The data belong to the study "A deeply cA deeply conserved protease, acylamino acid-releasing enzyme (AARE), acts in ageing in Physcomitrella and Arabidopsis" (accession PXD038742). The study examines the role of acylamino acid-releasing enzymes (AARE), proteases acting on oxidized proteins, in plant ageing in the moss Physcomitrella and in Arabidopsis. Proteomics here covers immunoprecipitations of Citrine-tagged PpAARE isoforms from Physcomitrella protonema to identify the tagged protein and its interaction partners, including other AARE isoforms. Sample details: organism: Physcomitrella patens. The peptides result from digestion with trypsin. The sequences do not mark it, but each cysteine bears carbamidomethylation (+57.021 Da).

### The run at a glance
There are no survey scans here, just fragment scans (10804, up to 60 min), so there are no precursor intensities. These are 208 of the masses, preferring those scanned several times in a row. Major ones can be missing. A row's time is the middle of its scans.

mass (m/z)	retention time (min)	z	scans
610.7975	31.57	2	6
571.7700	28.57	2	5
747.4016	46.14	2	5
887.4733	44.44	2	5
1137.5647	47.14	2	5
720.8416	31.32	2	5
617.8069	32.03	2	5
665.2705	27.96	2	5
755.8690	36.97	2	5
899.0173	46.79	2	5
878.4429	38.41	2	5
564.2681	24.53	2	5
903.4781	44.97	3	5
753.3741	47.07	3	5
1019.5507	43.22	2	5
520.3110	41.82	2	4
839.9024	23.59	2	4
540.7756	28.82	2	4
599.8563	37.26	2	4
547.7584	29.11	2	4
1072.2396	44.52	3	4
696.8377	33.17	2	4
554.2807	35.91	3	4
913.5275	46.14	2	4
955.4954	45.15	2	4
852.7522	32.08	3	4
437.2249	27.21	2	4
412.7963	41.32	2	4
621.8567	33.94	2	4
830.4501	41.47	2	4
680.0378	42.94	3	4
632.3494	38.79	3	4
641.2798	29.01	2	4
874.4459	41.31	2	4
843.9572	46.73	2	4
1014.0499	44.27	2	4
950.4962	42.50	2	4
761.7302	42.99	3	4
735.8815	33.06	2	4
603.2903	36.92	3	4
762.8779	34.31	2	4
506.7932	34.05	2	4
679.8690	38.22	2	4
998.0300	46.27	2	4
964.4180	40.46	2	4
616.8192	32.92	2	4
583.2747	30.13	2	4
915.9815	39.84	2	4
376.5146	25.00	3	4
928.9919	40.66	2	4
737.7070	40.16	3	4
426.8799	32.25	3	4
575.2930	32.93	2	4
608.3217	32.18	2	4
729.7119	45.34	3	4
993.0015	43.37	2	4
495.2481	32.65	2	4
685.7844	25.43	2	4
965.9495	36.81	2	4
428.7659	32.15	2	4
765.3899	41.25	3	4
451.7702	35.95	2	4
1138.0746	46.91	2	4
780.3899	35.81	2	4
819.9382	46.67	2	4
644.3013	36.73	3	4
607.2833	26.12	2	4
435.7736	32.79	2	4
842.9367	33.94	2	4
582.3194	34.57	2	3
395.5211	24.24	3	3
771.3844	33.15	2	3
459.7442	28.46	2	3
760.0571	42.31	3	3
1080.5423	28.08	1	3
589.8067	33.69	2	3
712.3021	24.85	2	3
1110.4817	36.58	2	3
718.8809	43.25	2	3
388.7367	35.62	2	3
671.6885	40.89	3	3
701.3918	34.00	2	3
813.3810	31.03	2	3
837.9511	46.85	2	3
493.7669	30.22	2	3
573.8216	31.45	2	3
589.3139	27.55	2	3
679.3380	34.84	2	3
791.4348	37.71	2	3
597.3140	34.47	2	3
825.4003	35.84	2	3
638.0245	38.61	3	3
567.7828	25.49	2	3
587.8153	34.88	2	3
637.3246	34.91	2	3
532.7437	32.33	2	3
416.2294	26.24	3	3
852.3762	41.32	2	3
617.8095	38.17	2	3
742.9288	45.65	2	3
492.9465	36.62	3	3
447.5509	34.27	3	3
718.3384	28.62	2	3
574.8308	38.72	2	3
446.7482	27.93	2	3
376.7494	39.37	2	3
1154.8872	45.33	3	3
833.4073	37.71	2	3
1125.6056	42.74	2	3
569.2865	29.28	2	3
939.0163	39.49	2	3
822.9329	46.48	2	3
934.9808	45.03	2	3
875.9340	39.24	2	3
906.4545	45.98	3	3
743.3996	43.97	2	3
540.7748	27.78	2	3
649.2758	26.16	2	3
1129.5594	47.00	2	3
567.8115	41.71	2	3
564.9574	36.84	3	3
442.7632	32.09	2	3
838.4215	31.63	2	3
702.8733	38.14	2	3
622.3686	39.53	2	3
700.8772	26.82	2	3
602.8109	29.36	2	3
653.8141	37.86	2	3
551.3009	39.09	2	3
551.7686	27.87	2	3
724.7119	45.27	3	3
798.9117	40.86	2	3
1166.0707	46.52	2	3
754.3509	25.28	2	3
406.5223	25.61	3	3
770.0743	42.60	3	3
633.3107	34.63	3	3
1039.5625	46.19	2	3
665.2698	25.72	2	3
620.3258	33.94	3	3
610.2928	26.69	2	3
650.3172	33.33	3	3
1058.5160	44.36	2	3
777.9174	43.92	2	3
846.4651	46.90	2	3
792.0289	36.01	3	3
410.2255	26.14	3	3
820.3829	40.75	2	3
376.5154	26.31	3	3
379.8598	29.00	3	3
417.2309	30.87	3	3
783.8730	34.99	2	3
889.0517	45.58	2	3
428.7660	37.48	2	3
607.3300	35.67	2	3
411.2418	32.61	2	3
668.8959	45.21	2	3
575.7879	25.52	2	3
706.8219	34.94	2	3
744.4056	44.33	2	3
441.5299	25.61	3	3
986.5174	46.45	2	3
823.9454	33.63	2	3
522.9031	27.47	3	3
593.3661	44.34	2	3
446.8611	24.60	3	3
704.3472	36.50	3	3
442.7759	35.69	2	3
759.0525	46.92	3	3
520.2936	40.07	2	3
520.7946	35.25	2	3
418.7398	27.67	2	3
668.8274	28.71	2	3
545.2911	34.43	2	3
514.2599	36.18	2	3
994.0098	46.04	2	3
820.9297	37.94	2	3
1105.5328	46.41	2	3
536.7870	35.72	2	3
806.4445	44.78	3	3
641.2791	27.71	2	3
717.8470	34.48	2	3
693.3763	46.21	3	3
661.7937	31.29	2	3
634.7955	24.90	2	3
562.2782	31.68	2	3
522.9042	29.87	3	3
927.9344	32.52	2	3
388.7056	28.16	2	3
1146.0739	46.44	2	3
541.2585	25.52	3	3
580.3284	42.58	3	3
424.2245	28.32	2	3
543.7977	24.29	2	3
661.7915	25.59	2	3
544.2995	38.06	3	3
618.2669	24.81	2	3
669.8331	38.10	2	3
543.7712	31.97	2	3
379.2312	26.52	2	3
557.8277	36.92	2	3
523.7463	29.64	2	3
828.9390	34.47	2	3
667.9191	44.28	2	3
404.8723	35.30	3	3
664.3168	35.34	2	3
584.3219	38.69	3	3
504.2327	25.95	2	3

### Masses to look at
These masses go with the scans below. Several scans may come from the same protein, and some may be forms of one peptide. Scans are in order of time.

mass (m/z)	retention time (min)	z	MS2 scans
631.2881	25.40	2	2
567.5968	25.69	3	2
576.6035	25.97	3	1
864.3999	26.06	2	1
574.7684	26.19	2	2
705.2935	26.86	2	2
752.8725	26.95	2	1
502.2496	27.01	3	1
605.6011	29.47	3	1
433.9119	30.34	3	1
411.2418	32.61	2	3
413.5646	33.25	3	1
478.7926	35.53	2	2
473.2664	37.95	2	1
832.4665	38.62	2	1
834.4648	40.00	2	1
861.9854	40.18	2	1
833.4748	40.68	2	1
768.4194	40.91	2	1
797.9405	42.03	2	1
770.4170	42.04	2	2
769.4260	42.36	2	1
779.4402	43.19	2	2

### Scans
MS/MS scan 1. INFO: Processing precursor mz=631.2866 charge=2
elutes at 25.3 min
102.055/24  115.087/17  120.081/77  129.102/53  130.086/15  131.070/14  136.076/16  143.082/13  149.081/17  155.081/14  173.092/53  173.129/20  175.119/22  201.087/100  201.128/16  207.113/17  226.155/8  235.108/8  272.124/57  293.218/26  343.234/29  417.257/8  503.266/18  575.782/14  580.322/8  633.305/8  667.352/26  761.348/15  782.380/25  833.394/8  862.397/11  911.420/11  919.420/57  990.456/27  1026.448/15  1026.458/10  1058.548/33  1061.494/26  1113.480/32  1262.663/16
Proposed sequence: AEAAGTEECPVK
Assignment confidence: high, 90%
Protein: S1 motif domain-containing protein (LOC112280420, A0A2K1KWW6, Physcomitrium patens)
Ions assigned:
102.055/24(imm(E))  115.087/17(int(AA-CO))  120.081/77(?)  129.102/53(y1-H2O)  130.086/15(y1-NH3)  131.070/14(?)  136.076/16(?)  143.082/13(int(AA))  149.081/17(?)  155.081/14(?)  173.092/53(a2)  173.129/20(?)  175.119/22(?)  201.087/100(b2)  201.128/16(?)  207.113/17(?)  226.155/8(?)  235.108/8(?)  272.124/57(b3)  293.218/26(?)  343.234/29(y3)  417.257/8(?)  503.266/18(y4)  575.782/14(?)  580.322/8(?)  633.305/8(?)  667.352/26(?)  761.348/15(y6)  782.380/25(?)  833.394/8(?)  862.397/11(y7)  911.420/11(?)  919.420/57(y8)  990.456/27(y9)  1026.448/15(?)  1026.458/10(?)  1058.548/33(?)  1061.494/26(y10)  1113.480/32(?)  1262.663/16(?)

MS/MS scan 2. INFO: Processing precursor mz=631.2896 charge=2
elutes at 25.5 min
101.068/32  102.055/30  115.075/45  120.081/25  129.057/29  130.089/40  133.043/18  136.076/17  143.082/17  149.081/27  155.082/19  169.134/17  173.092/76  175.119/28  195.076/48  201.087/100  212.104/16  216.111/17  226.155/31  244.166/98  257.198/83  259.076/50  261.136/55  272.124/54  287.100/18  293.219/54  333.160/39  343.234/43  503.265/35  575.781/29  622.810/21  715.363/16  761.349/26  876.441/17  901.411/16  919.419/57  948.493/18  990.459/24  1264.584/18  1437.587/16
The same precursor as scan 1 and at about the same time. Shared peaks include scan 1's b2, b3, y3, y4, y6, y8 and y9.
Proposed sequence: AEAAGTEECPVK
Assignment confidence: very high, 98%
Protein: S1 motif domain-containing protein (LOC112280420, A0A2K1KWW6, Physcomitrium patens)
Ions assigned:
101.068/32(?)  102.055/30(imm(E))  115.075/45(?)  120.081/25(?)  129.057/29(?)  130.089/40(?)  133.043/18(imm(C(cam)))  136.076/17(?)  143.082/17(?)  149.081/27(?)  155.082/19(?)  169.134/17(?)  173.092/76(a2)  175.119/28(?)  195.076/48(?)  201.087/100(b2)  212.104/16(?)  216.111/17(?)  226.155/31(?)  244.166/98(?)  257.198/83(?)  259.076/50(?)  261.136/55(?)  272.124/54(b3)  287.100/18(?)  293.219/54(?)  333.160/39(?)  343.234/43(y3)  503.265/35(y4)  575.781/29(?)  622.810/21(?)  715.363/16(?)  761.349/26(y6)  876.441/17(?)  901.411/16(y8-H2O)  919.419/57(y8)  948.493/18(?)  990.459/24(y9)  1264.584/18(?)  1437.587/16(?)

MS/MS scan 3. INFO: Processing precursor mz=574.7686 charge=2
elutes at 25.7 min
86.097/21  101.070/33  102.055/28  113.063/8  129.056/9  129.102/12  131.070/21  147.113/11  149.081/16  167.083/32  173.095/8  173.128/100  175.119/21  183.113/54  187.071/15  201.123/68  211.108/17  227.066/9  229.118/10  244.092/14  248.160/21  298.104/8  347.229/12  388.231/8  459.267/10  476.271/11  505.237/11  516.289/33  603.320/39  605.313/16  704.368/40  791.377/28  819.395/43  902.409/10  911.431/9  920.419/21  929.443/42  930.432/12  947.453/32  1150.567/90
Proposed sequence: EVEGEEEVTK
Assignment confidence: very high, 99%
Protein: S1 motif domain-containing protein (LOC112280420, A0A2K1KWW6, Physcomitrium patens)
Ions assigned:
86.097/21(?)  101.070/33(?)  102.055/28(a1)  113.063/8(?)  129.056/9(?)  129.102/12(y1-H2O)  131.070/21(?)  147.113/11(y1)  149.081/16(?)  167.083/32(?)  173.095/8(?)  173.128/100(?)  175.119/21(?)  183.113/54(?)  187.071/15(?)  201.123/68(a2)  211.108/17(b2-H2O)  227.066/9(?)  229.118/10(b2)  244.092/14(?)  248.160/21(y2)  298.104/8(?)  347.229/12(y3)  388.231/8(?)  459.267/10(?)  476.271/11(y4)  505.237/11(?)  516.289/33(?)  603.320/39(?)  605.313/16(y5)  704.368/40(?)  791.377/28(y7)  819.395/43(?)  902.409/10(y8-H2O)  911.431/9(?)  920.419/21(y8)  929.443/42(?)  930.432/12(?)  947.453/32(?)  1150.567/90(?)
Probably co-isolated: SIQDTSGANVR (2+, m/z 574.29): y1 175.119, y3 388.231, y4 459.267, y5 516.289, y6 603.320, y7 704.368, y8 819.395, y9 947.453

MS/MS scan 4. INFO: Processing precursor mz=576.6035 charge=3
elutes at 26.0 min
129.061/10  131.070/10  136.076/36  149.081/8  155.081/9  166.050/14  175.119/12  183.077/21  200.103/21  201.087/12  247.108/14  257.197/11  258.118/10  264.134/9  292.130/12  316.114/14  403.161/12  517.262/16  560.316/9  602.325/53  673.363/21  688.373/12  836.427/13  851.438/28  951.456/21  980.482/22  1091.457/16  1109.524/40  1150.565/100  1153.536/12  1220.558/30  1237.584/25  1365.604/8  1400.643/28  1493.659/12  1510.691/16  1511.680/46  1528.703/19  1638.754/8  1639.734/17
Proposed sequence: AQQYQEEYQRQEK
Assignment confidence: very high, 99%
Protein: a variant or close relative of Uncharacterized protein (LOC112284582, A9T4E1, Physcomitrium patens)
Ions assigned:
129.061/10(?)  131.070/10(?)  136.076/36(imm(Y))  149.081/8(?)  155.081/9(?)  166.050/14(?)  175.119/12(?)  183.077/21(b2-NH3)  200.103/21(b2)  201.087/12(?)  247.108/14(?)  257.197/11(?)  258.118/10(?)  264.134/9(int(QY-CO))  292.130/12(int(QY))  316.114/14(?)  403.161/12(?)  517.262/16(?)  560.316/9(y4)  602.325/53(?)  673.363/21(?)  688.373/12(y5)  836.427/13(?)  851.438/28(y6)  951.456/21(?)  980.482/22(y7)  1091.457/16(?)  1109.524/40(y8)  1150.565/100(?)  1153.536/12(?)  1220.558/30(y9-NH3)  1237.584/25(y9)  1365.604/8(?)  1400.643/28(y10)  1493.659/12(?)  1510.691/16(y11-H2O)  1511.680/46(y11-NH3)  1528.703/19(y11)  1638.754/8(y12-H2O)  1639.734/17(y12-NH3)

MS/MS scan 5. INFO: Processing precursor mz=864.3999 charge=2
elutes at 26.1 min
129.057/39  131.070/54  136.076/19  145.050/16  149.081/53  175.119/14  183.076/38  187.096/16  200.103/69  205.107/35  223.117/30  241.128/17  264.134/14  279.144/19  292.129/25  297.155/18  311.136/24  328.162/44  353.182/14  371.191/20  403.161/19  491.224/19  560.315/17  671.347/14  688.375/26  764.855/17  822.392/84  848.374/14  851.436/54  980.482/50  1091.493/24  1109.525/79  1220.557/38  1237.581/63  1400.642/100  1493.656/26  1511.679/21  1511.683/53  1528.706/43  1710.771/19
The same neutral mass as scan 4, at another charge and at about the same time. Shared peaks include scan 4's y4, y5, y6, y7, y8, y9, y10 and y11.
Proposed sequence: AQQYQEEYQRQEK
Assignment confidence: very high, 99%
Protein: a variant or close relative of Uncharacterized protein (LOC112284582, A9T4E1, Physcomitrium patens)
Ions assigned:
129.057/39(?)  131.070/54(?)  136.076/19(imm(Y))  145.050/16(?)  149.081/53(?)  175.119/14(?)  183.076/38(b2-NH3)  187.096/16(?)  200.103/69(b2)  205.107/35(?)  223.117/30(?)  241.128/17(?)  264.134/14(int(QY-CO))  279.144/19(?)  292.129/25(int(QY))  297.155/18(?)  311.136/24(b3-NH3)  328.162/44(b3)  353.182/14(?)  371.191/20(?)  403.161/19(?)  491.224/19(b4)  560.315/17(y4)  671.347/14(y5-NH3)  688.375/26(y5)  764.855/17(y11(2+))  822.392/84(?)  848.374/14(?)  851.436/54(y6)  980.482/50(y7)  1091.493/24(?)  1109.525/79(y8)  1220.557/38(y9-NH3)  1237.581/63(y9)  1400.642/100(y10)  1493.656/26(?)  1511.679/21(y11-NH3)  1511.683/53(?)  1528.706/43(y11)  1710.771/19(?)

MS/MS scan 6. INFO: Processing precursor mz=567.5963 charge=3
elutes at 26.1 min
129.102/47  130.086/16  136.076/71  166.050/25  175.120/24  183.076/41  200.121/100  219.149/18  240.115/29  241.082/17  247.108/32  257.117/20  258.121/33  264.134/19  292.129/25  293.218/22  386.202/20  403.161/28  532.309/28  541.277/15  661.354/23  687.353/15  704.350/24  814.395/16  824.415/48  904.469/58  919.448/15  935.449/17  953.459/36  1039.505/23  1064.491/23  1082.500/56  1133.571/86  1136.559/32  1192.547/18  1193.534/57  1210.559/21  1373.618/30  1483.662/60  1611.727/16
Proposed sequence: AQQYQEEYEKQEK
Assignment confidence: very high, 99%
Protein: Uncharacterized protein (LOC112284582, A9T4E1, Physcomitrium patens)
Ions assigned:
129.102/47(y1-H2O)  130.086/16(y1-NH3)  136.076/71(imm(Y))  166.050/25(?)  175.120/24(?)  183.076/41(b2-NH3)  200.121/100(?)  219.149/18(?)  240.115/29(?)  241.082/17(?)  247.108/32(?)  257.117/20(?)  258.121/33(?)  264.134/19(int(QY-CO))  292.129/25(int(QY))  293.218/22(?)  386.202/20(y3-H2O)  403.161/28(?)  532.309/28(y4)  541.277/15(?)  661.354/23(y5)  687.353/15(?)  704.350/24(?)  814.395/16(?)  824.415/48(y6)  904.469/58(?)  919.448/15(?)  935.449/17(y7-H2O)  953.459/36(y7)  1039.505/23(?)  1064.491/23(y8-H2O)  1082.500/56(y8)  1133.571/86(?)  1136.559/32(?)  1192.547/18(y9-H2O)  1193.534/57(y9-NH3)  1210.559/21(y9)  1373.618/30(y10)  1483.662/60(y11-H2O)  1611.727/16(y12-H2O)

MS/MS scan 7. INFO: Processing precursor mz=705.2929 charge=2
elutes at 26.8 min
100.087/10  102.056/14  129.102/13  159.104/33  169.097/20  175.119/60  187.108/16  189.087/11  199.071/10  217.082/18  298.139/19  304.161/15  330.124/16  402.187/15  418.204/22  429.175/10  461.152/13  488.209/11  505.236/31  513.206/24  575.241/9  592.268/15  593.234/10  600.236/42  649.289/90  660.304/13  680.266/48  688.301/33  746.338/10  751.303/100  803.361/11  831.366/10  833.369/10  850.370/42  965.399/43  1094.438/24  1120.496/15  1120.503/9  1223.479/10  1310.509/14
Proposed sequence: VSEEDVASCEER
Assignment confidence: high, 90%
Protein: S1 motif domain-containing protein (LOC112280420, A0A2K1KWW6, Physcomitrium patens)
Ions assigned:
100.087/10(?)  102.056/14(imm(E))  129.102/13(?)  159.104/33(?)  169.097/20(b2-H2O)  175.119/60(y1)  187.108/16(b2)  189.087/11(int(SE-CO))  199.071/10(int(SE-H2O))  217.082/18(int(SE))  298.139/19(b3-H2O)  304.161/15(y2)  330.124/16(?)  402.187/15(?)  418.204/22(?)  429.175/10(?)  461.152/13(int(SEED))  488.209/11(?)  505.236/31(?)  513.206/24(?)  575.241/9(?)  592.268/15(?)  593.234/10(y4)  600.236/42(?)  649.289/90(?)  660.304/13(?)  680.266/48(y5)  688.301/33(?)  746.338/10(?)  751.303/100(y6)  803.361/11(?)  831.366/10(?)  833.369/10(?)  850.370/42(y7)  965.399/43(y8)  1094.438/24(y9)  1120.496/15(?)  1120.503/9(?)  1223.479/10(y10)  1310.509/14(y11)

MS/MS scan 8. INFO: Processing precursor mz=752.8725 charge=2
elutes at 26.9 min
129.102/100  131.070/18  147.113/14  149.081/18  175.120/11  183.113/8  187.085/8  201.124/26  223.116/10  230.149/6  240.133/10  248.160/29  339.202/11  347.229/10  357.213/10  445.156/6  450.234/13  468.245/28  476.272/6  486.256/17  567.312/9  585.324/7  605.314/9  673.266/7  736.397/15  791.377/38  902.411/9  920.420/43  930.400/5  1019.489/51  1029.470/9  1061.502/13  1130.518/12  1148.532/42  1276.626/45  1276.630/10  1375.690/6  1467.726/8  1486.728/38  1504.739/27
Against scan 3, this peptide measures about 356.21 Da heavier. Shared peaks include scan 3's y1, y2, y3, y4, y5, y7 and y8. Moved by the same mass: scan 3's b2 to 585.324 (b5 here).
Proposed sequence: EVKEVEGEEEVTK
Assignment confidence: very high, 99%
Protein: S1 motif domain-containing protein (LOC112280420, A0A2K1KWW6, Physcomitrium patens)
Ions assigned:
129.102/100(y1-H2O)  131.070/18(?)  147.113/14(y1)  149.081/18(?)  175.120/11(?)  183.113/8(?)  187.085/8(?)  201.124/26(a2)  223.116/10(?)  230.149/6(y2-H2O)  240.133/10(?)  248.160/29(y2)  339.202/11(b3-H2O)  347.229/10(y3)  357.213/10(b3)  445.156/6(int(EGEE))  450.234/13(?)  468.245/28(b4-H2O)  476.272/6(y4)  486.256/17(b4)  567.312/9(b5-H2O)  585.324/7(b5)  605.314/9(y5)  673.266/7(?)  736.397/15(?)  791.377/38(y7)  902.411/9(y8-H2O)  920.420/43(y8)  930.400/5(?)  1019.489/51(y9)  1029.470/9(b9)  1061.502/13(?)  1130.518/12(y10-H2O)  1148.532/42(y10)  1276.626/45(y11)  1276.630/10(?)  1375.690/6(y12)  1467.726/8(?)  1486.728/38(?)  1504.739/27(precursor)

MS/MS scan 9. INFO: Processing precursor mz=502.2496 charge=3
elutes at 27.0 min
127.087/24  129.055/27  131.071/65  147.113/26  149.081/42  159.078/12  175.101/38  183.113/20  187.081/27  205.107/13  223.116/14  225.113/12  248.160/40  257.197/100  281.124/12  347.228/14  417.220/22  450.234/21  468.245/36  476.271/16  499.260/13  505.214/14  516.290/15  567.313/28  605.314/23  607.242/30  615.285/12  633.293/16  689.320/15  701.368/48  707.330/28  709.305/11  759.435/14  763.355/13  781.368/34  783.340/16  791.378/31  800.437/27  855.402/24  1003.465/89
The same neutral mass as scan 8, in a different charge state and at about the same time. Shared peaks include scan 8's y1, y2, y3, y4, y5 and y7.
Proposed sequence: EVKEVEGEEEVTK
Assignment confidence: very high, 99%
Protein: S1 motif domain-containing protein (LOC112280420, A0A2K1KWW6, Physcomitrium patens)
Ions assigned:
127.087/24(?)  129.055/27(?)  131.071/65(?)  147.113/26(y1)  149.081/42(?)  159.078/12(?)  175.101/38(?)  183.113/20(?)  187.081/27(?)  205.107/13(?)  223.116/14(?)  225.113/12(?)  248.160/40(y2)  257.197/100(?)  281.124/12(?)  347.228/14(y3)  417.220/22(?)  450.234/21(?)  468.245/36(b4-H2O)  476.271/16(y4)  499.260/13(?)  505.214/14(?)  516.290/15(?)  567.313/28(b5-H2O)  605.314/23(y5)  607.242/30(?)  615.285/12(?)  633.293/16(?)  689.320/15(?)  701.368/48(?)  707.330/28(?)  709.305/11(?)  759.435/14(?)  763.355/13(?)  781.368/34(?)  783.340/16(?)  791.378/31(y7)  800.437/27(?)  855.402/24(?)  1003.465/89(?)
Probably co-isolated: AMVGQVAGGGR (2+, m/z 501.76): y5 417.220, y6 516.290, y8 701.368, y9 800.437

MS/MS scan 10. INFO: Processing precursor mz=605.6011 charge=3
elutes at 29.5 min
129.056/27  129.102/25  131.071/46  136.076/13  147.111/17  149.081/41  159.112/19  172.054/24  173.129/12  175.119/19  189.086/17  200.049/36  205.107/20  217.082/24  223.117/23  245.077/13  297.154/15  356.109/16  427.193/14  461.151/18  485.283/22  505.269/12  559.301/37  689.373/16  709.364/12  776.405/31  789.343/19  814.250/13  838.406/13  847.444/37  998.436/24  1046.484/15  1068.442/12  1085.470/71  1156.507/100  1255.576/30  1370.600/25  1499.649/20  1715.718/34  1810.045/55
Against scan 7, the neutral mass is about 405.21 Da heavier. Moved by the same mass: scan 7's y2 to 709.364 (y5 here), y4 to 998.436 (y7 here), y5 to 1085.470 (y8 here), y6 to 1156.507 (y9 here), y7 to 1255.576 (y10 here).
Proposed sequence: VSEEDVASCEERYNK
Assignment confidence: very high, 99%
Protein: S1 motif domain-containing protein (LOC112280420, A0A2K1KWW6, Physcomitrium patens)
Ions assigned:
129.056/27(?)  129.102/25(y1-H2O)  131.071/46(?)  136.076/13(imm(Y))  147.111/17(y1)  149.081/41(?)  159.112/19(a2)  172.054/24(?)  173.129/12(?)  175.119/19(?)  189.086/17(?)  200.049/36(?)  205.107/20(?)  217.082/24(?)  223.117/23(?)  245.077/13(?)  297.154/15(?)  356.109/16(?)  427.193/14(?)  461.151/18(int(SEED))  485.283/22(?)  505.269/12(?)  559.301/37(?)  689.373/16(?)  709.364/12(y5)  776.405/31(?)  789.343/19(?)  814.250/13(?)  838.406/13(y6)  847.444/37(?)  998.436/24(y7)  1046.484/15(?)  1068.442/12(y8-NH3)  1085.470/71(y8)  1156.507/100(y9)  1255.576/30(y10)  1370.600/25(y11)  1499.649/20(y12)  1715.718/34(y14)  1810.045/55(?)

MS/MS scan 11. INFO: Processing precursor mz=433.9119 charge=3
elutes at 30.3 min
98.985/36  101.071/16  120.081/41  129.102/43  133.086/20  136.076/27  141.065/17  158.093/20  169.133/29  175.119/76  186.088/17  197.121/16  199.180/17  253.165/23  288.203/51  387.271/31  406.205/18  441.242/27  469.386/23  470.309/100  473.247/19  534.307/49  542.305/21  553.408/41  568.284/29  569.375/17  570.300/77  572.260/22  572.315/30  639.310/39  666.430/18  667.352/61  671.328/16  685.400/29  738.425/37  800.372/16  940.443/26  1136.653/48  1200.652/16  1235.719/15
Proposed sequence: VGRQEPVM(+15.99)VLR
Assignment confidence: very high, 99%
Protein: S1 motif domain-containing protein (LOC112280420, A0A2K1KWW6, Physcomitrium patens)
Ions assigned:
98.985/36(?)  101.071/16(imm(Q))  120.081/41(?)  129.102/43(a2)  133.086/20(?)  136.076/27(?)  141.065/17(?)  158.093/20(y1-NH3)  169.133/29(?)  175.119/76(y1)  186.088/17(?)  197.121/16(?)  199.180/17(?)  253.165/23(?)  288.203/51(y2)  387.271/31(y3)  406.205/18(?)  441.242/27(?)  469.386/23(?)  470.309/100(y4-CH4SO)  473.247/19(?)  534.307/49(y4)  542.305/21(a5)  553.408/41(?)  568.284/29(?)  569.375/17(y5-CH4SO)  570.300/77(b5)  572.260/22(?)  572.315/30(y9(2+))  639.310/39(?)  666.430/18(y6-CH4SO)  667.352/61(b6)  671.328/16(?)  685.400/29(?)  738.425/37(?)  800.372/16(?)  940.443/26(?)  1136.653/48(y10-CH4SO)  1200.652/16(y10)  1235.719/15(?)

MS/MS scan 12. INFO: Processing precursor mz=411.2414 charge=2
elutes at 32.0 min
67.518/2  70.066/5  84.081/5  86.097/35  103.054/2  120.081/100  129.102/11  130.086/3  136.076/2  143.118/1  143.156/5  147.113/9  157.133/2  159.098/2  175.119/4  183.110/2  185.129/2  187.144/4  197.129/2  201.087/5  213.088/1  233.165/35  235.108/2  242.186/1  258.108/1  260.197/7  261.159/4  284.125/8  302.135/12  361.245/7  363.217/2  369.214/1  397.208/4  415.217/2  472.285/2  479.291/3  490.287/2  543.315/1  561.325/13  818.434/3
Proposed sequence: FLAETIK
Assignment confidence: very high, 98%
Protein: S1 motif domain-containing protein (LOC112280420, A0A2K1KWW6, Physcomitrium patens)
Ions assigned:
67.518/2(?)  70.066/5(?)  84.081/5(imm(K-NH3))  86.097/35(imm(L/I))  103.054/2(?)  120.081/100(imm(F))  129.102/11(y1-H2O)  130.086/3(y1-NH3)  136.076/2(?)  143.118/1(?)  143.156/5(?)  147.113/9(y1)  157.133/2(int(LA-CO))  159.098/2(?)  175.119/4(?)  183.110/2(?)  185.129/2(int(LA))  187.144/4(?)  197.129/2(?)  201.087/5(int(AE))  213.088/1(?)  233.165/35(a2)  235.108/2(?)  242.186/1(y2-H2O)  258.108/1(?)  260.197/7(y2)  261.159/4(b2)  284.125/8(int(AET-H2O))  302.135/12(int(AET))  361.245/7(y3)  363.217/2(?)  369.214/1(?)  397.208/4(?)  415.217/2(int(LAET))  472.285/2(?)  479.291/3(?)  490.287/2(y4)  543.315/1(y5-H2O)  561.325/13(y5)  818.434/3(?)

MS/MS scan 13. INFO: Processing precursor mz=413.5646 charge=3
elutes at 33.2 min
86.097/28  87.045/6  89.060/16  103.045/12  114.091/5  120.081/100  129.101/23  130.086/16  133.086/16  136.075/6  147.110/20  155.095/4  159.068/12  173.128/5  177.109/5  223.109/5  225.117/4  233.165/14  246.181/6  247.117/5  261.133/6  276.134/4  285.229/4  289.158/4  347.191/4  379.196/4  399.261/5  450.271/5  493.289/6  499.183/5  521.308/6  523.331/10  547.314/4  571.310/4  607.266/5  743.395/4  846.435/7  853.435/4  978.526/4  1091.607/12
Proposed sequence: LFGVVSDLFNK
Assignment confidence: high, 90%
Protein: RING-type E3 ubiquitin transferase (LOC112286707, A0A2K1K1N8, Physcomitrium patens)
Ions assigned:
86.097/28(imm(L/I))  87.045/6(?)  89.060/16(?)  103.045/12(?)  114.091/5(?)  120.081/100(imm(F))  129.101/23(y1-H2O)  130.086/16(y1-NH3)  133.086/16(?)  136.075/6(?)  147.110/20(y1)  155.095/4(?)  159.068/12(?)  173.128/5(?)  177.109/5(?)  223.109/5(?)  225.117/4(?)  233.165/14(a2)  246.181/6(?)  247.117/5(?)  261.133/6(?)  276.134/4(?)  285.229/4(?)  289.158/4(?)  347.191/4(?)  379.196/4(?)  399.261/5(?)  450.271/5(?)  493.289/6(?)  499.183/5(?)  521.308/6(y4)  523.331/10(?)  547.314/4(?)  571.310/4(?)  607.266/5(?)  743.395/4(?)  846.435/7(?)  853.435/4(?)  978.526/4(b9)  1091.607/12(?)

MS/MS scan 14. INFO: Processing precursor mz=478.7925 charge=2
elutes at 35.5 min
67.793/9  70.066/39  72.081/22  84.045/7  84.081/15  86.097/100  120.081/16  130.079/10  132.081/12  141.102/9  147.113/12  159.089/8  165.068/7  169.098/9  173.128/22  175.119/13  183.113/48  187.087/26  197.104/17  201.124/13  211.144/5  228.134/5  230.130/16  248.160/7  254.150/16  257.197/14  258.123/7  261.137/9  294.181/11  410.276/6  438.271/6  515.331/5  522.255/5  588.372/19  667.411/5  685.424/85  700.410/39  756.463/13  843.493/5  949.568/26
Proposed sequence: LSAPLGGLTK
Assignment confidence: very high, 99%
Protein: Uncharacterized protein (LOC112284582, A9T4E1, Physcomitrium patens)
Ions assigned:
67.793/9(?)  70.066/39(imm(P))  72.081/22(?)  84.045/7(?)  84.081/15(imm(K-NH3))  86.097/100(imm(L/I))  120.081/16(?)  130.079/10(?)  132.081/12(?)  141.102/9(int(AP-CO))  147.113/12(y1)  159.089/8(?)  165.068/7(?)  169.098/9(int(AP))  173.128/22(a2)  175.119/13(?)  183.113/48(b2-H2O)  187.087/26(?)  197.104/17(?)  201.124/13(b2)  211.144/5(int(PL))  228.134/5(int(LGG))  230.130/16(?)  248.160/7(y2)  254.150/16(b3-H2O)  257.197/14(?)  258.123/7(?)  261.137/9(?)  294.181/11(?)  410.276/6(?)  438.271/6(int(PLGGL))  515.331/5(?)  522.255/5(?)  588.372/19(y6)  667.411/5(y7-H2O)  685.424/85(y7)  700.410/39(?)  756.463/13(y8)  843.493/5(y9)  949.568/26(?)

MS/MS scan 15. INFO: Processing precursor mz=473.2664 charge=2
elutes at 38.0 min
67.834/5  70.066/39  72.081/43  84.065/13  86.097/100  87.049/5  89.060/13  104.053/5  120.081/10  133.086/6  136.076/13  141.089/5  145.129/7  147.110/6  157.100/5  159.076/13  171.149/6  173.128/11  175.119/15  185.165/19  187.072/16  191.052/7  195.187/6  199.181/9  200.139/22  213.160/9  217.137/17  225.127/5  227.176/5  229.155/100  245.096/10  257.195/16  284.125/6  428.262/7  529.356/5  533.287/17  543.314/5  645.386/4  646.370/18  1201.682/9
Proposed sequence: DALIMNIR
Assignment confidence: moderate, 65%
Protein: S1 motif domain-containing protein (LOC112280420, A0A2K1KWW6, Physcomitrium patens), if the peptide is right
Ions assigned:
67.834/5(?)  70.066/39(?)  72.081/43(?)  84.065/13(?)  86.097/100(imm(L/I))  87.049/5(?)  89.060/13(?)  104.053/5(imm(M))  120.081/10(?)  133.086/6(?)  136.076/13(?)  141.089/5(?)  145.129/7(?)  147.110/6(?)  157.100/5(?)  159.076/13(a2)  171.149/6(?)  173.128/11(?)  175.119/15(y1)  185.165/19(?)  187.072/16(b2)  191.052/7(?)  195.187/6(?)  199.181/9(?)  200.139/22(?)  213.160/9(?)  217.137/17(?)  225.127/5(?)  227.176/5(?)  229.155/100(?)  245.096/10(?)  257.195/16(?)  284.125/6(?)  428.262/7(?)  529.356/5(?)  533.287/17(y4)  543.314/5(?)  645.386/4(?)  646.370/18(y5)  1201.682/9(?)

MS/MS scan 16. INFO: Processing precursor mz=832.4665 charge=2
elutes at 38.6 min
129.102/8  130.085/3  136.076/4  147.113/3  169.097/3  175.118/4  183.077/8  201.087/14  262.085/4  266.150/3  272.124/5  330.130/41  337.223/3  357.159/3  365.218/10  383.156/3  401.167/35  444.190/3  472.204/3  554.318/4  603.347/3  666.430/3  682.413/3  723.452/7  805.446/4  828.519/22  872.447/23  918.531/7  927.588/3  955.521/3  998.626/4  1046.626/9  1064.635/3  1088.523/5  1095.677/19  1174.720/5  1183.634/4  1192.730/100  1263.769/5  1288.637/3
Proposed sequence: (+42.01)-SAEAAPPAVPETLLKK
Assignment confidence: very high, 99%
Protein: a variant or close relative of Uncharacterized protein (LOC112284582, A9T4E1, Physcomitrium patens)
Ions assigned:
129.102/8(y1-H2O)  130.085/3(y1-NH3)  136.076/4(?)  147.113/3(y1)  169.097/3(int(AP))  175.118/4(?)  183.077/8(b2-H2O)  201.087/14(b2)  262.085/4(?)  266.150/3(int(APP))  272.124/5(int(AEA))  330.130/41(b3)  337.223/3(?)  357.159/3(?)  365.218/10(int(PPAV))  383.156/3(b4-H2O)  401.167/35(b4)  444.190/3(?)  472.204/3(b5)  554.318/4(int(PETLL))  603.347/3(?)  666.430/3(?)  682.413/3(int(PETLLK))  723.452/7(?)  805.446/4(?)  828.519/22(y7)  872.447/23(?)  918.531/7(?)  927.588/3(y8)  955.521/3(?)  998.626/4(y9)  1046.626/9(?)  1064.635/3(?)  1088.523/5(?)  1095.677/19(y10)  1174.720/5(y11-H2O)  1183.634/4(?)  1192.730/100(y11)  1263.769/5(y12)  1288.637/3(?)

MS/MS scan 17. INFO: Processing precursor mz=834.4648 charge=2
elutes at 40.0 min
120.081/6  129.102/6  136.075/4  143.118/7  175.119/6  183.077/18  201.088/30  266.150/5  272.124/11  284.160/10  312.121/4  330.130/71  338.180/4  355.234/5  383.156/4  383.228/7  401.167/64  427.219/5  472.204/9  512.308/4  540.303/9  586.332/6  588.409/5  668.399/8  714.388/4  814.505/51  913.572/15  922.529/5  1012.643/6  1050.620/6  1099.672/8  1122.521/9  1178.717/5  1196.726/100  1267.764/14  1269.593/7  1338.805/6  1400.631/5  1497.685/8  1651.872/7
Proposed sequence: (+42.01)-SAEAAPSVVPESLLKK
Assignment confidence: very high, 99%
Protein: a variant or close relative of Uncharacterized protein (LOC112284582, A9T4E1, Physcomitrium patens)
Ions assigned:
120.081/6(?)  129.102/6(y1-H2O)  136.075/4(?)  143.118/7(?)  175.119/6(?)  183.077/18(b2-H2O)  201.088/30(b2)  266.150/5(int(PSV-H2O))  272.124/11(int(AEA))  284.160/10(int(PSV))  312.121/4(b3-H2O)  330.130/71(b3)  338.180/4(?)  355.234/5(?)  383.156/4(b4-H2O)  383.228/7(int(PSVV))  401.167/64(b4)  427.219/5(int(PESL))  472.204/9(b5)  512.308/4(?)  540.303/9(int(PESLL))  586.332/6(?)  588.409/5(y5)  668.399/8(int(PESLLK))  714.388/4(?)  814.505/51(y7)  913.572/15(y8)  922.529/5(?)  1012.643/6(y9)  1050.620/6(?)  1099.672/8(y10)  1122.521/9(?)  1178.717/5(y11-H2O)  1196.726/100(y11)  1267.764/14(y12)  1269.593/7(?)  1338.805/6(y13)  1400.631/5(?)  1497.685/8(?)  1651.872/7(?)

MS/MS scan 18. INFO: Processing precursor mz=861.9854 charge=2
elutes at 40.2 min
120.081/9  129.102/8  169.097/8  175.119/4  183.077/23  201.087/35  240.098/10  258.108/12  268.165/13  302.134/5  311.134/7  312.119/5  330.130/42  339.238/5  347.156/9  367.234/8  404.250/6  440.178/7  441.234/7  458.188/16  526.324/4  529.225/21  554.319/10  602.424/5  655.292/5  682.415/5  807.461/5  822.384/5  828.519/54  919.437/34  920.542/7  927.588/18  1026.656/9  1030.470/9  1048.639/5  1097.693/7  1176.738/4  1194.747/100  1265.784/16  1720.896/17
Proposed sequence: (+42.01)-SAEQAPAVVPETLLKK
Assignment confidence: very high, 99%
Protein: a variant or close relative of Uncharacterized protein (LOC112284582, A9T4E1, Physcomitrium patens)
Ions assigned:
120.081/9(?)  129.102/8(y1-H2O)  169.097/8(int(AP))  175.119/4(?)  183.077/23(b2-H2O)  201.087/35(b2)  240.098/10(int(EQ-H2O))  258.108/12(int(EQ))  268.165/13(int(PAV))  302.134/5(a3)  311.134/7(?)  312.119/5(b3-H2O)  330.130/42(b3)  339.238/5(?)  347.156/9(?)  367.234/8(int(PAVV))  404.250/6(?)  440.178/7(b4-H2O)  441.234/7(int(PETL))  458.188/16(b4)  526.324/4(?)  529.225/21(b5)  554.319/10(int(PETLL))  602.424/5(y5)  655.292/5(?)  682.415/5(int(PETLLK))  807.461/5(?)  822.384/5(?)  828.519/54(y7)  919.437/34(?)  920.542/7(?)  927.588/18(y8)  1026.656/9(y9)  1030.470/9(?)  1048.639/5(?)  1097.693/7(y10)  1176.738/4(y11-H2O)  1194.747/100(y11)  1265.784/16(y12)  1720.896/17(?)

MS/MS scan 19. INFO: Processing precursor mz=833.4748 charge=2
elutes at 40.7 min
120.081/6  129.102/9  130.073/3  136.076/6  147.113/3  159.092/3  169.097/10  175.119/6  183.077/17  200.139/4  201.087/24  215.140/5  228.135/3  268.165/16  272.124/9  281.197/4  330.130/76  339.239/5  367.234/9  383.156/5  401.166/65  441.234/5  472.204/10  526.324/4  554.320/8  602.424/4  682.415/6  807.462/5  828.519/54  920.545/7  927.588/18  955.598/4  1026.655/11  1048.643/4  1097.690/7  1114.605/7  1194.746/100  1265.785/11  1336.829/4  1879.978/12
Proposed sequence: (+42.01)-SAEAAPAVVPETLLKK
Assignment confidence: very high, 99%
Protein: Uncharacterized protein (LOC112284582, A9T4E1, Physcomitrium patens)
Ions assigned:
120.081/6(?)  129.102/9(y1-H2O)  130.073/3(?)  136.076/6(?)  147.113/3(y1)  159.092/3(?)  169.097/10(int(AP))  175.119/6(?)  183.077/17(b2-H2O)  200.139/4(?)  201.087/24(b2)  215.140/5(int(TL))  228.135/3(?)  268.165/16(int(PAV))  272.124/9(int(AEA))  281.197/4(?)  330.130/76(b3)  339.239/5(?)  367.234/9(int(PAVV))  383.156/5(b4-H2O)  401.166/65(b4)  441.234/5(int(PETL))  472.204/10(b5)  526.324/4(?)  554.320/8(int(PETLL))  602.424/4(y5)  682.415/6(int(PETLLK))  807.462/5(?)  828.519/54(y7)  920.545/7(?)  927.588/18(y8)  955.598/4(?)  1026.655/11(y9)  1048.643/4(?)  1097.690/7(y10)  1114.605/7(?)  1194.746/100(y11)  1265.785/11(y12)  1336.829/4(y13)  1879.978/12(?)

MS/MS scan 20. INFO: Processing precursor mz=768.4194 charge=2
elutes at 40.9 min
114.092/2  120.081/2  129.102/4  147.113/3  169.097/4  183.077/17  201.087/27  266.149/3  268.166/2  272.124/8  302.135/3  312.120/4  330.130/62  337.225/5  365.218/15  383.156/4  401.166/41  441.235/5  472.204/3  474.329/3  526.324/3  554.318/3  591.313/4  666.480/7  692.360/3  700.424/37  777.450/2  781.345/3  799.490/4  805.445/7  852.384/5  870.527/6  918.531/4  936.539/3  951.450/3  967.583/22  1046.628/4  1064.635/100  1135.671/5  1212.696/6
Compared with scan 16, the neutral mass is about 128.09 Da lighter. The peaks in common include scan 16's b2, b3, b4, b5 and y1. Shifted by that mass: that scan's y7 to 700.424 (y6 here), y8 to 799.490 (y7 here), y9 to 870.527 (y8 here), y10 to 967.583 (y9 here), y11 to 1064.635 (y10 here).
Proposed sequence: (+42.01)-SAEAAPPAVPETLLK
Assignment confidence: very high, 99%
Protein: a variant or close relative of Uncharacterized protein (LOC112284582, A9T4E1, Physcomitrium patens)
Ions assigned:
114.092/2(?)  120.081/2(?)  129.102/4(y1-H2O)  147.113/3(y1)  169.097/4(int(AP))  183.077/17(b2-H2O)  201.087/27(b2)  266.149/3(int(APP))  268.166/2(int(PAV))  272.124/8(int(AEA))  302.135/3(a3)  312.120/4(b3-H2O)  330.130/62(b3)  337.225/5(?)  365.218/15(int(PPAV))  383.156/4(b4-H2O)  401.166/41(b4)  441.235/5(int(PETL))  472.204/3(b5)  474.329/3(y4)  526.324/3(?)  554.318/3(int(PETLL))  591.313/4(int(PPAVPE))  666.480/7(?)  692.360/3(?)  700.424/37(y6)  777.450/2(?)  781.345/3(?)  799.490/4(y7)  805.445/7(?)  852.384/5(?)  870.527/6(y8)  918.531/4(?)  936.539/3(?)  951.450/3(?)  967.583/22(y9)  1046.628/4(y10-H2O)  1064.635/100(y10)  1135.671/5(y11)  1212.696/6(?)

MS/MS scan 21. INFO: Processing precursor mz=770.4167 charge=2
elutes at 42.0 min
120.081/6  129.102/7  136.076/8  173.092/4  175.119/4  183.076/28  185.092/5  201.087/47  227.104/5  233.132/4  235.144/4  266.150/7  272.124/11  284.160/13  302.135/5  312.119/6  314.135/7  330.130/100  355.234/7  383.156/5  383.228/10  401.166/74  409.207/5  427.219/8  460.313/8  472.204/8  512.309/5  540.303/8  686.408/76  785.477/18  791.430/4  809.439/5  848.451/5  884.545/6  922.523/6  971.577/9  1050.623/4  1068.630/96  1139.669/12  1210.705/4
Relative to scan 17, this peptide measures about 128.10 Da lighter. The peaks in common include that scan's b2, b3, b4 and b5. Moved by the same mass: that scan's y5 to 460.313 (y4 here), y7 to 686.408 (y6 here), y8 to 785.477 (y7 here), y9 to 884.545 (y8 here), y10 to 971.577 (y9 here).
Proposed sequence: (+42.01)-SAEAAPSVVPESLLK
Assignment confidence: very high, 99%
Protein: a variant or close relative of Uncharacterized protein (LOC112284582, A9T4E1, Physcomitrium patens)
Ions assigned:
120.081/6(?)  129.102/7(y1-H2O)  136.076/8(?)  173.092/4(a2)  175.119/4(?)  183.076/28(b2-H2O)  185.092/5(int(PS))  201.087/47(b2)  227.104/5(int(PE))  233.132/4(?)  235.144/4(?)  266.150/7(int(PSV-H2O))  272.124/11(int(AEA))  284.160/13(int(PSV))  302.135/5(a3)  312.119/6(b3-H2O)  314.135/7(int(PES))  330.130/100(b3)  355.234/7(?)  383.156/5(b4-H2O)  383.228/10(int(PSVV))  401.166/74(b4)  409.207/5(?)  427.219/8(int(PESL))  460.313/8(y4)  472.204/8(b5)  512.309/5(?)  540.303/8(int(PESLL))  686.408/76(y6)  785.477/18(y7)  791.430/4(?)  809.439/5(?)  848.451/5(?)  884.545/6(y8)  922.523/6(?)  971.577/9(y9)  1050.623/4(y10-H2O)  1068.630/96(y10)  1139.669/12(y11)  1210.705/4(y12)

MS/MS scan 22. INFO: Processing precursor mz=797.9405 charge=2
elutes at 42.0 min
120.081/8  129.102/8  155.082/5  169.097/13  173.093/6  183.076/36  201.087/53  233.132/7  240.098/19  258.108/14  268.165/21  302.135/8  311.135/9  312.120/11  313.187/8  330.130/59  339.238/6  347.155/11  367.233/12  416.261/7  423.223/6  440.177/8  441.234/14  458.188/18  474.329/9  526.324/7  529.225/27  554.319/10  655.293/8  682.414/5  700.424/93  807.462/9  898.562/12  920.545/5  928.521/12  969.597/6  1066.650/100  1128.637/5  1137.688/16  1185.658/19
Against scan 18, the neutral mass is about 128.09 Da lighter. Shared peaks include scan 18's b2, b3, b4 and b5. Shifted by that mass: scan 18's y5 to 474.329 (y4 here), y7 to 700.424 (y6 here), y9 to 898.562 (y8 here), y10 to 969.597 (y9 here), y11 to 1066.650 (y10 here).
Proposed sequence: (+42.01)-SAEQAPAVVPETLLK
Assignment confidence: very high, 99%
Protein: a variant or close relative of Uncharacterized protein (LOC112284582, A9T4E1, Physcomitrium patens)
Ions assigned:
120.081/8(?)  129.102/8(y1-H2O)  155.082/5(?)  169.097/13(int(AP))  173.093/6(a2)  183.076/36(b2-H2O)  201.087/53(b2)  233.132/7(?)  240.098/19(int(EQ-H2O))  258.108/14(int(EQ))  268.165/21(int(PAV))  302.135/8(a3)  311.135/9(?)  312.120/11(b3-H2O)  313.187/8(?)  330.130/59(b3)  339.238/6(?)  347.155/11(?)  367.233/12(int(PAVV))  416.261/7(?)  423.223/6(?)  440.177/8(b4-H2O)  441.234/14(int(PETL))  458.188/18(b4)  474.329/9(y4)  526.324/7(?)  529.225/27(b5)  554.319/10(int(PETLL))  655.293/8(?)  682.414/5(y6-H2O)  700.424/93(y6)  807.462/9(?)  898.562/12(y8)  920.545/5(?)  928.521/12(?)  969.597/6(y9)  1066.650/100(y10)  1128.637/5(?)  1137.688/16(y11)  1185.658/19(?)

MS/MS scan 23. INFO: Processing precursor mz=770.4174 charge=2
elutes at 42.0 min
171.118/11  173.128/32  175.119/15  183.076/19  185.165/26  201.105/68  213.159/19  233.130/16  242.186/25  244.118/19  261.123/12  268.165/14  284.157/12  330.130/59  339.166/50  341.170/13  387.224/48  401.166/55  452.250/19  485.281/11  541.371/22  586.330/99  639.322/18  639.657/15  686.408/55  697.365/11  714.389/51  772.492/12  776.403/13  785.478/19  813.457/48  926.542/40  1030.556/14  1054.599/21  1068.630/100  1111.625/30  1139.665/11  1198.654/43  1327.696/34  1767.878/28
The same precursor as scan 21 and at about the same time. Shared peaks include scan 21's b3, b4, y6, y7, y10 and y11.
Proposed sequence: (+42.01)-SAEAAPSVVPESLLK
Assignment confidence: high, 90%
Protein: a variant or close relative of Uncharacterized protein (LOC112284582, A9T4E1, Physcomitrium patens)
Ions assigned:
171.118/11(?)  173.128/32(?)  175.119/15(?)  183.076/19(b2-H2O)  185.165/26(?)  201.105/68(?)  213.159/19(?)  233.130/16(?)  242.186/25(y2-H2O)  244.118/19(?)  261.123/12(?)  268.165/14(?)  284.157/12(?)  330.130/59(b3)  339.166/50(?)  341.170/13(?)  387.224/48(?)  401.166/55(b4)  452.250/19(?)  485.281/11(?)  541.371/22(?)  586.330/99(?)  639.322/18(?)  639.657/15(?)  686.408/55(y6)  697.365/11(?)  714.389/51(?)  772.492/12(?)  776.403/13(?)  785.478/19(y7)  813.457/48(?)  926.542/40(?)  1030.556/14(?)  1054.599/21(?)  1068.630/100(y10)  1111.625/30(?)  1139.665/11(y11)  1198.654/43(?)  1327.696/34(?)  1767.878/28(?)

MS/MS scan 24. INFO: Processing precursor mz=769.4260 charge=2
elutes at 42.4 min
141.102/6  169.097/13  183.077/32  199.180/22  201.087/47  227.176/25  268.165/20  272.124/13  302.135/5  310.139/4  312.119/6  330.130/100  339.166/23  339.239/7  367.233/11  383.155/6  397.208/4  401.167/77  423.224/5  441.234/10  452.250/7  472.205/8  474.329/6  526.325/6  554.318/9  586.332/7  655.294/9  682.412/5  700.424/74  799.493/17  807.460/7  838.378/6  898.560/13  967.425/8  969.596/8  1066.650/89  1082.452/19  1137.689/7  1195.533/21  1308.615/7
Compared with scan 19, this peptide measures about 128.10 Da lighter. Recurring here: that scan's b2, b3, b4 and b5. Shifted by that mass: that scan's y5 to 474.329 (y4 here), y7 to 700.424 (y6 here), y8 to 799.493 (y7 here), y9 to 898.560 (y8 here), y10 to 969.596 (y9 here).
Proposed sequence: (+42.01)-SAEAAPAVVPETLLK
Assignment confidence: very high, 99%
Protein: Uncharacterized protein (LOC112284582, A9T4E1, Physcomitrium patens)
Ions assigned:
141.102/6(int(AP-CO))  169.097/13(int(AP))  183.077/32(b2-H2O)  199.180/22(int(LL-CO))  201.087/47(b2)  227.176/25(int(LL))  268.165/20(int(PAV))  272.124/13(int(AEA))  302.135/5(a3)  310.139/4(?)  312.119/6(b3-H2O)  330.130/100(b3)  339.166/23(?)  339.239/7(?)  367.233/11(int(PAVV))  383.155/6(b4-H2O)  397.208/4(?)  401.167/77(b4)  423.224/5(?)  441.234/10(int(PETL))  452.250/7(?)  472.205/8(b5)  474.329/6(y4)  526.325/6(?)  554.318/9(int(PETLL))  586.332/7(?)  655.294/9(?)  682.412/5(y6-H2O)  700.424/74(y6)  799.493/17(y7)  807.460/7(?)  838.378/6(?)  898.560/13(y8)  967.425/8(?)  969.596/8(y9)  1066.650/89(y10)  1082.452/19(?)  1137.689/7(y11)  1195.533/21(?)  1308.615/7(?)

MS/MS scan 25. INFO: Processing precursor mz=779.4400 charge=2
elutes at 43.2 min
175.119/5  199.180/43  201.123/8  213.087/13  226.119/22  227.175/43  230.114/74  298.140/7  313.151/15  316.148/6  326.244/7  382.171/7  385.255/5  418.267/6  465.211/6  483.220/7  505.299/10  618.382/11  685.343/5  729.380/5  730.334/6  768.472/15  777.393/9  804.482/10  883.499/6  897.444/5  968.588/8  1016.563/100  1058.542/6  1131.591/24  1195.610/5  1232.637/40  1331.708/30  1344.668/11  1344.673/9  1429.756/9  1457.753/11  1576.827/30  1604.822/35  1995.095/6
Proposed sequence: LIVTDPDSVLSGLTK
Assignment confidence: very high, 99%
Protein: S1 motif domain-containing protein (LOC112280420, A0A2K1KWW6, Physcomitrium patens)
Ions assigned:
175.119/5(?)  199.180/43(a2)  201.123/8(int(VT))  213.087/13(int(DP))  226.119/22(?)  227.175/43(b2)  230.114/74(?)  298.140/7(int(VTD-H2O))  313.151/15(?)  316.148/6(int(VTD))  326.244/7(b3)  382.171/7(?)  385.255/5(?)  418.267/6(y4)  465.211/6(?)  483.220/7(?)  505.299/10(y5)  618.382/11(y6)  685.343/5(?)  729.380/5(?)  730.334/6(?)  768.472/15(?)  777.393/9(?)  804.482/10(y8)  883.499/6(?)  897.444/5(?)  968.588/8(?)  1016.563/100(y10)  1058.542/6(?)  1131.591/24(y11)  1195.610/5(?)  1232.637/40(y12)  1331.708/30(y13)  1344.668/11(?)  1344.673/9(?)  1429.756/9(?)  1457.753/11(?)  1576.827/30(?)  1604.822/35(?)  1995.095/6(?)

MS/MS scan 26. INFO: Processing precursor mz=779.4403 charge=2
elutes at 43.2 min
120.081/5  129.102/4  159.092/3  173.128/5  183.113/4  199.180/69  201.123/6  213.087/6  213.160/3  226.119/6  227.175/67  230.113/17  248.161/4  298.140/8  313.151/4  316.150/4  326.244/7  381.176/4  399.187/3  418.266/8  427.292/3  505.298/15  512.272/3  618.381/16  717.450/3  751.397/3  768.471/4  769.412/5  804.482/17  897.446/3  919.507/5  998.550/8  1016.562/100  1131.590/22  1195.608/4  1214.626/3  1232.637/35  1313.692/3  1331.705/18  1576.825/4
Same precursor as scan 25 and at about the same time. Shared peaks include that scan's y4, y5, y6, y8, y10, y11, y12 and y13.
Proposed sequence: LIVTDPDSVLSGLTK
Assignment confidence: very high, 99%
Protein: S1 motif domain-containing protein (LOC112280420, A0A2K1KWW6, Physcomitrium patens)
Ions assigned:
120.081/5(?)  129.102/4(y1-H2O)  159.092/3(?)  173.128/5(int(VT-CO))  183.113/4(int(VT-H2O))  199.180/69(a2)  201.123/6(int(VT))  213.087/6(int(DP))  213.160/3(int(IV))  226.119/6(?)  227.175/67(b2)  230.113/17(?)  248.161/4(y2)  298.140/8(int(VTD-H2O))  313.151/4(?)  316.150/4(int(VTD))  326.244/7(b3)  381.176/4(?)  399.187/3(int(PDSV))  418.266/8(y4)  427.292/3(b4)  505.298/15(y5)  512.272/3(int(PDSVL))  618.381/16(y6)  717.450/3(y7)  751.397/3(?)  768.471/4(?)  769.412/5(?)  804.482/17(y8)  897.446/3(?)  919.507/5(y9)  998.550/8(y10-H2O)  1016.562/100(y10)  1131.590/22(y11)  1195.608/4(?)  1214.626/3(y12-H2O)  1232.637/35(y12)  1313.692/3(y13-H2O)  1331.705/18(y13)  1576.825/4(?)

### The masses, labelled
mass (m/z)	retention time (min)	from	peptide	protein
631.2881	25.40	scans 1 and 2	AEAAGTEECPVK	S1 motif domain-containing protein (A0A2K1KWW6)
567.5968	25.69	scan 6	AQQYQEEYEKQEK	Uncharacterized protein (A9T4E1)
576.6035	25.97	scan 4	AQQYQEEYQRQEK	a variant or close relative of Uncharacterized protein (A9T4E1)
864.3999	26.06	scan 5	AQQYQEEYQRQEK	a variant or close relative of Uncharacterized protein (A9T4E1)
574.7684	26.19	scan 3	EVEGEEEVTK	S1 motif domain-containing protein (A0A2K1KWW6)
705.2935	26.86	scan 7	VSEEDVASCEER	S1 motif domain-containing protein (A0A2K1KWW6)
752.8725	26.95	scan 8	EVKEVEGEEEVTK	S1 motif domain-containing protein (A0A2K1KWW6)
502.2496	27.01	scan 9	EVKEVEGEEEVTK	S1 motif domain-containing protein (A0A2K1KWW6)
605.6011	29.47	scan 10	VSEEDVASCEERYNK	S1 motif domain-containing protein (A0A2K1KWW6)
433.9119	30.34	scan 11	VGRQEPVM(+15.99)VLR	S1 motif domain-containing protein (A0A2K1KWW6)
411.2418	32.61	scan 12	FLAETIK	S1 motif domain-containing protein (A0A2K1KWW6)
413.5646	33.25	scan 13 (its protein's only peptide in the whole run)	LFGVVSDLFNK	RING-type E3 ubiquitin transferase (A0A2K1K1N8) (rests on one peptide)
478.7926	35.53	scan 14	LSAPLGGLTK	Uncharacterized protein (A9T4E1)
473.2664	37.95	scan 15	DALIMNIR (uncertain)	S1 motif domain-containing protein (A0A2K1KWW6), if the peptide is right
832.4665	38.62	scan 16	(+42.01)-SAEAAPPAVPETLLKK	a variant or close relative of Uncharacterized protein (A9T4E1)
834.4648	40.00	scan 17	(+42.01)-SAEAAPSVVPESLLKK	a variant or close relative of Uncharacterized protein (A9T4E1)
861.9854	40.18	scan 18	(+42.01)-SAEQAPAVVPETLLKK	a variant or close relative of Uncharacterized protein (A9T4E1)
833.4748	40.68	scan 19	(+42.01)-SAEAAPAVVPETLLKK	Uncharacterized protein (A9T4E1)
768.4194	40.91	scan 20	(+42.01)-SAEAAPPAVPETLLK	a variant or close relative of Uncharacterized protein (A9T4E1)
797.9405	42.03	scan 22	(+42.01)-SAEQAPAVVPETLLK	a variant or close relative of Uncharacterized protein (A9T4E1)
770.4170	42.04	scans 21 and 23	(+42.01)-SAEAAPSVVPESLLK	a variant or close relative of Uncharacterized protein (A9T4E1)
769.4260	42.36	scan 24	(+42.01)-SAEAAPAVVPETLLK	Uncharacterized protein (A9T4E1)
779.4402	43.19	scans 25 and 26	LIVTDPDSVLSGLTK	S1 motif domain-containing protein (A0A2K1KWW6)

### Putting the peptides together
- Scans 1, 2, 3, 7, 8, 9, 10, 11, 12, 25 and 26: 8 peptides of S1 motif domain-containing protein (LOC112280420, A0A2K1KWW6, Physcomitrium patens). These scans cover residues 65-75, 90-104, 147-174, 226-237 and 296-302 of its 336 residues. Scan 15 may belong here too.
- Scans 4, 5, 6, 14, 16, 17, 18, 19, 20, 21, 22, 23 and 24: 11 peptides of Uncharacterized protein (LOC112284582, A9T4E1, Physcomitrium patens) or of its close relatives.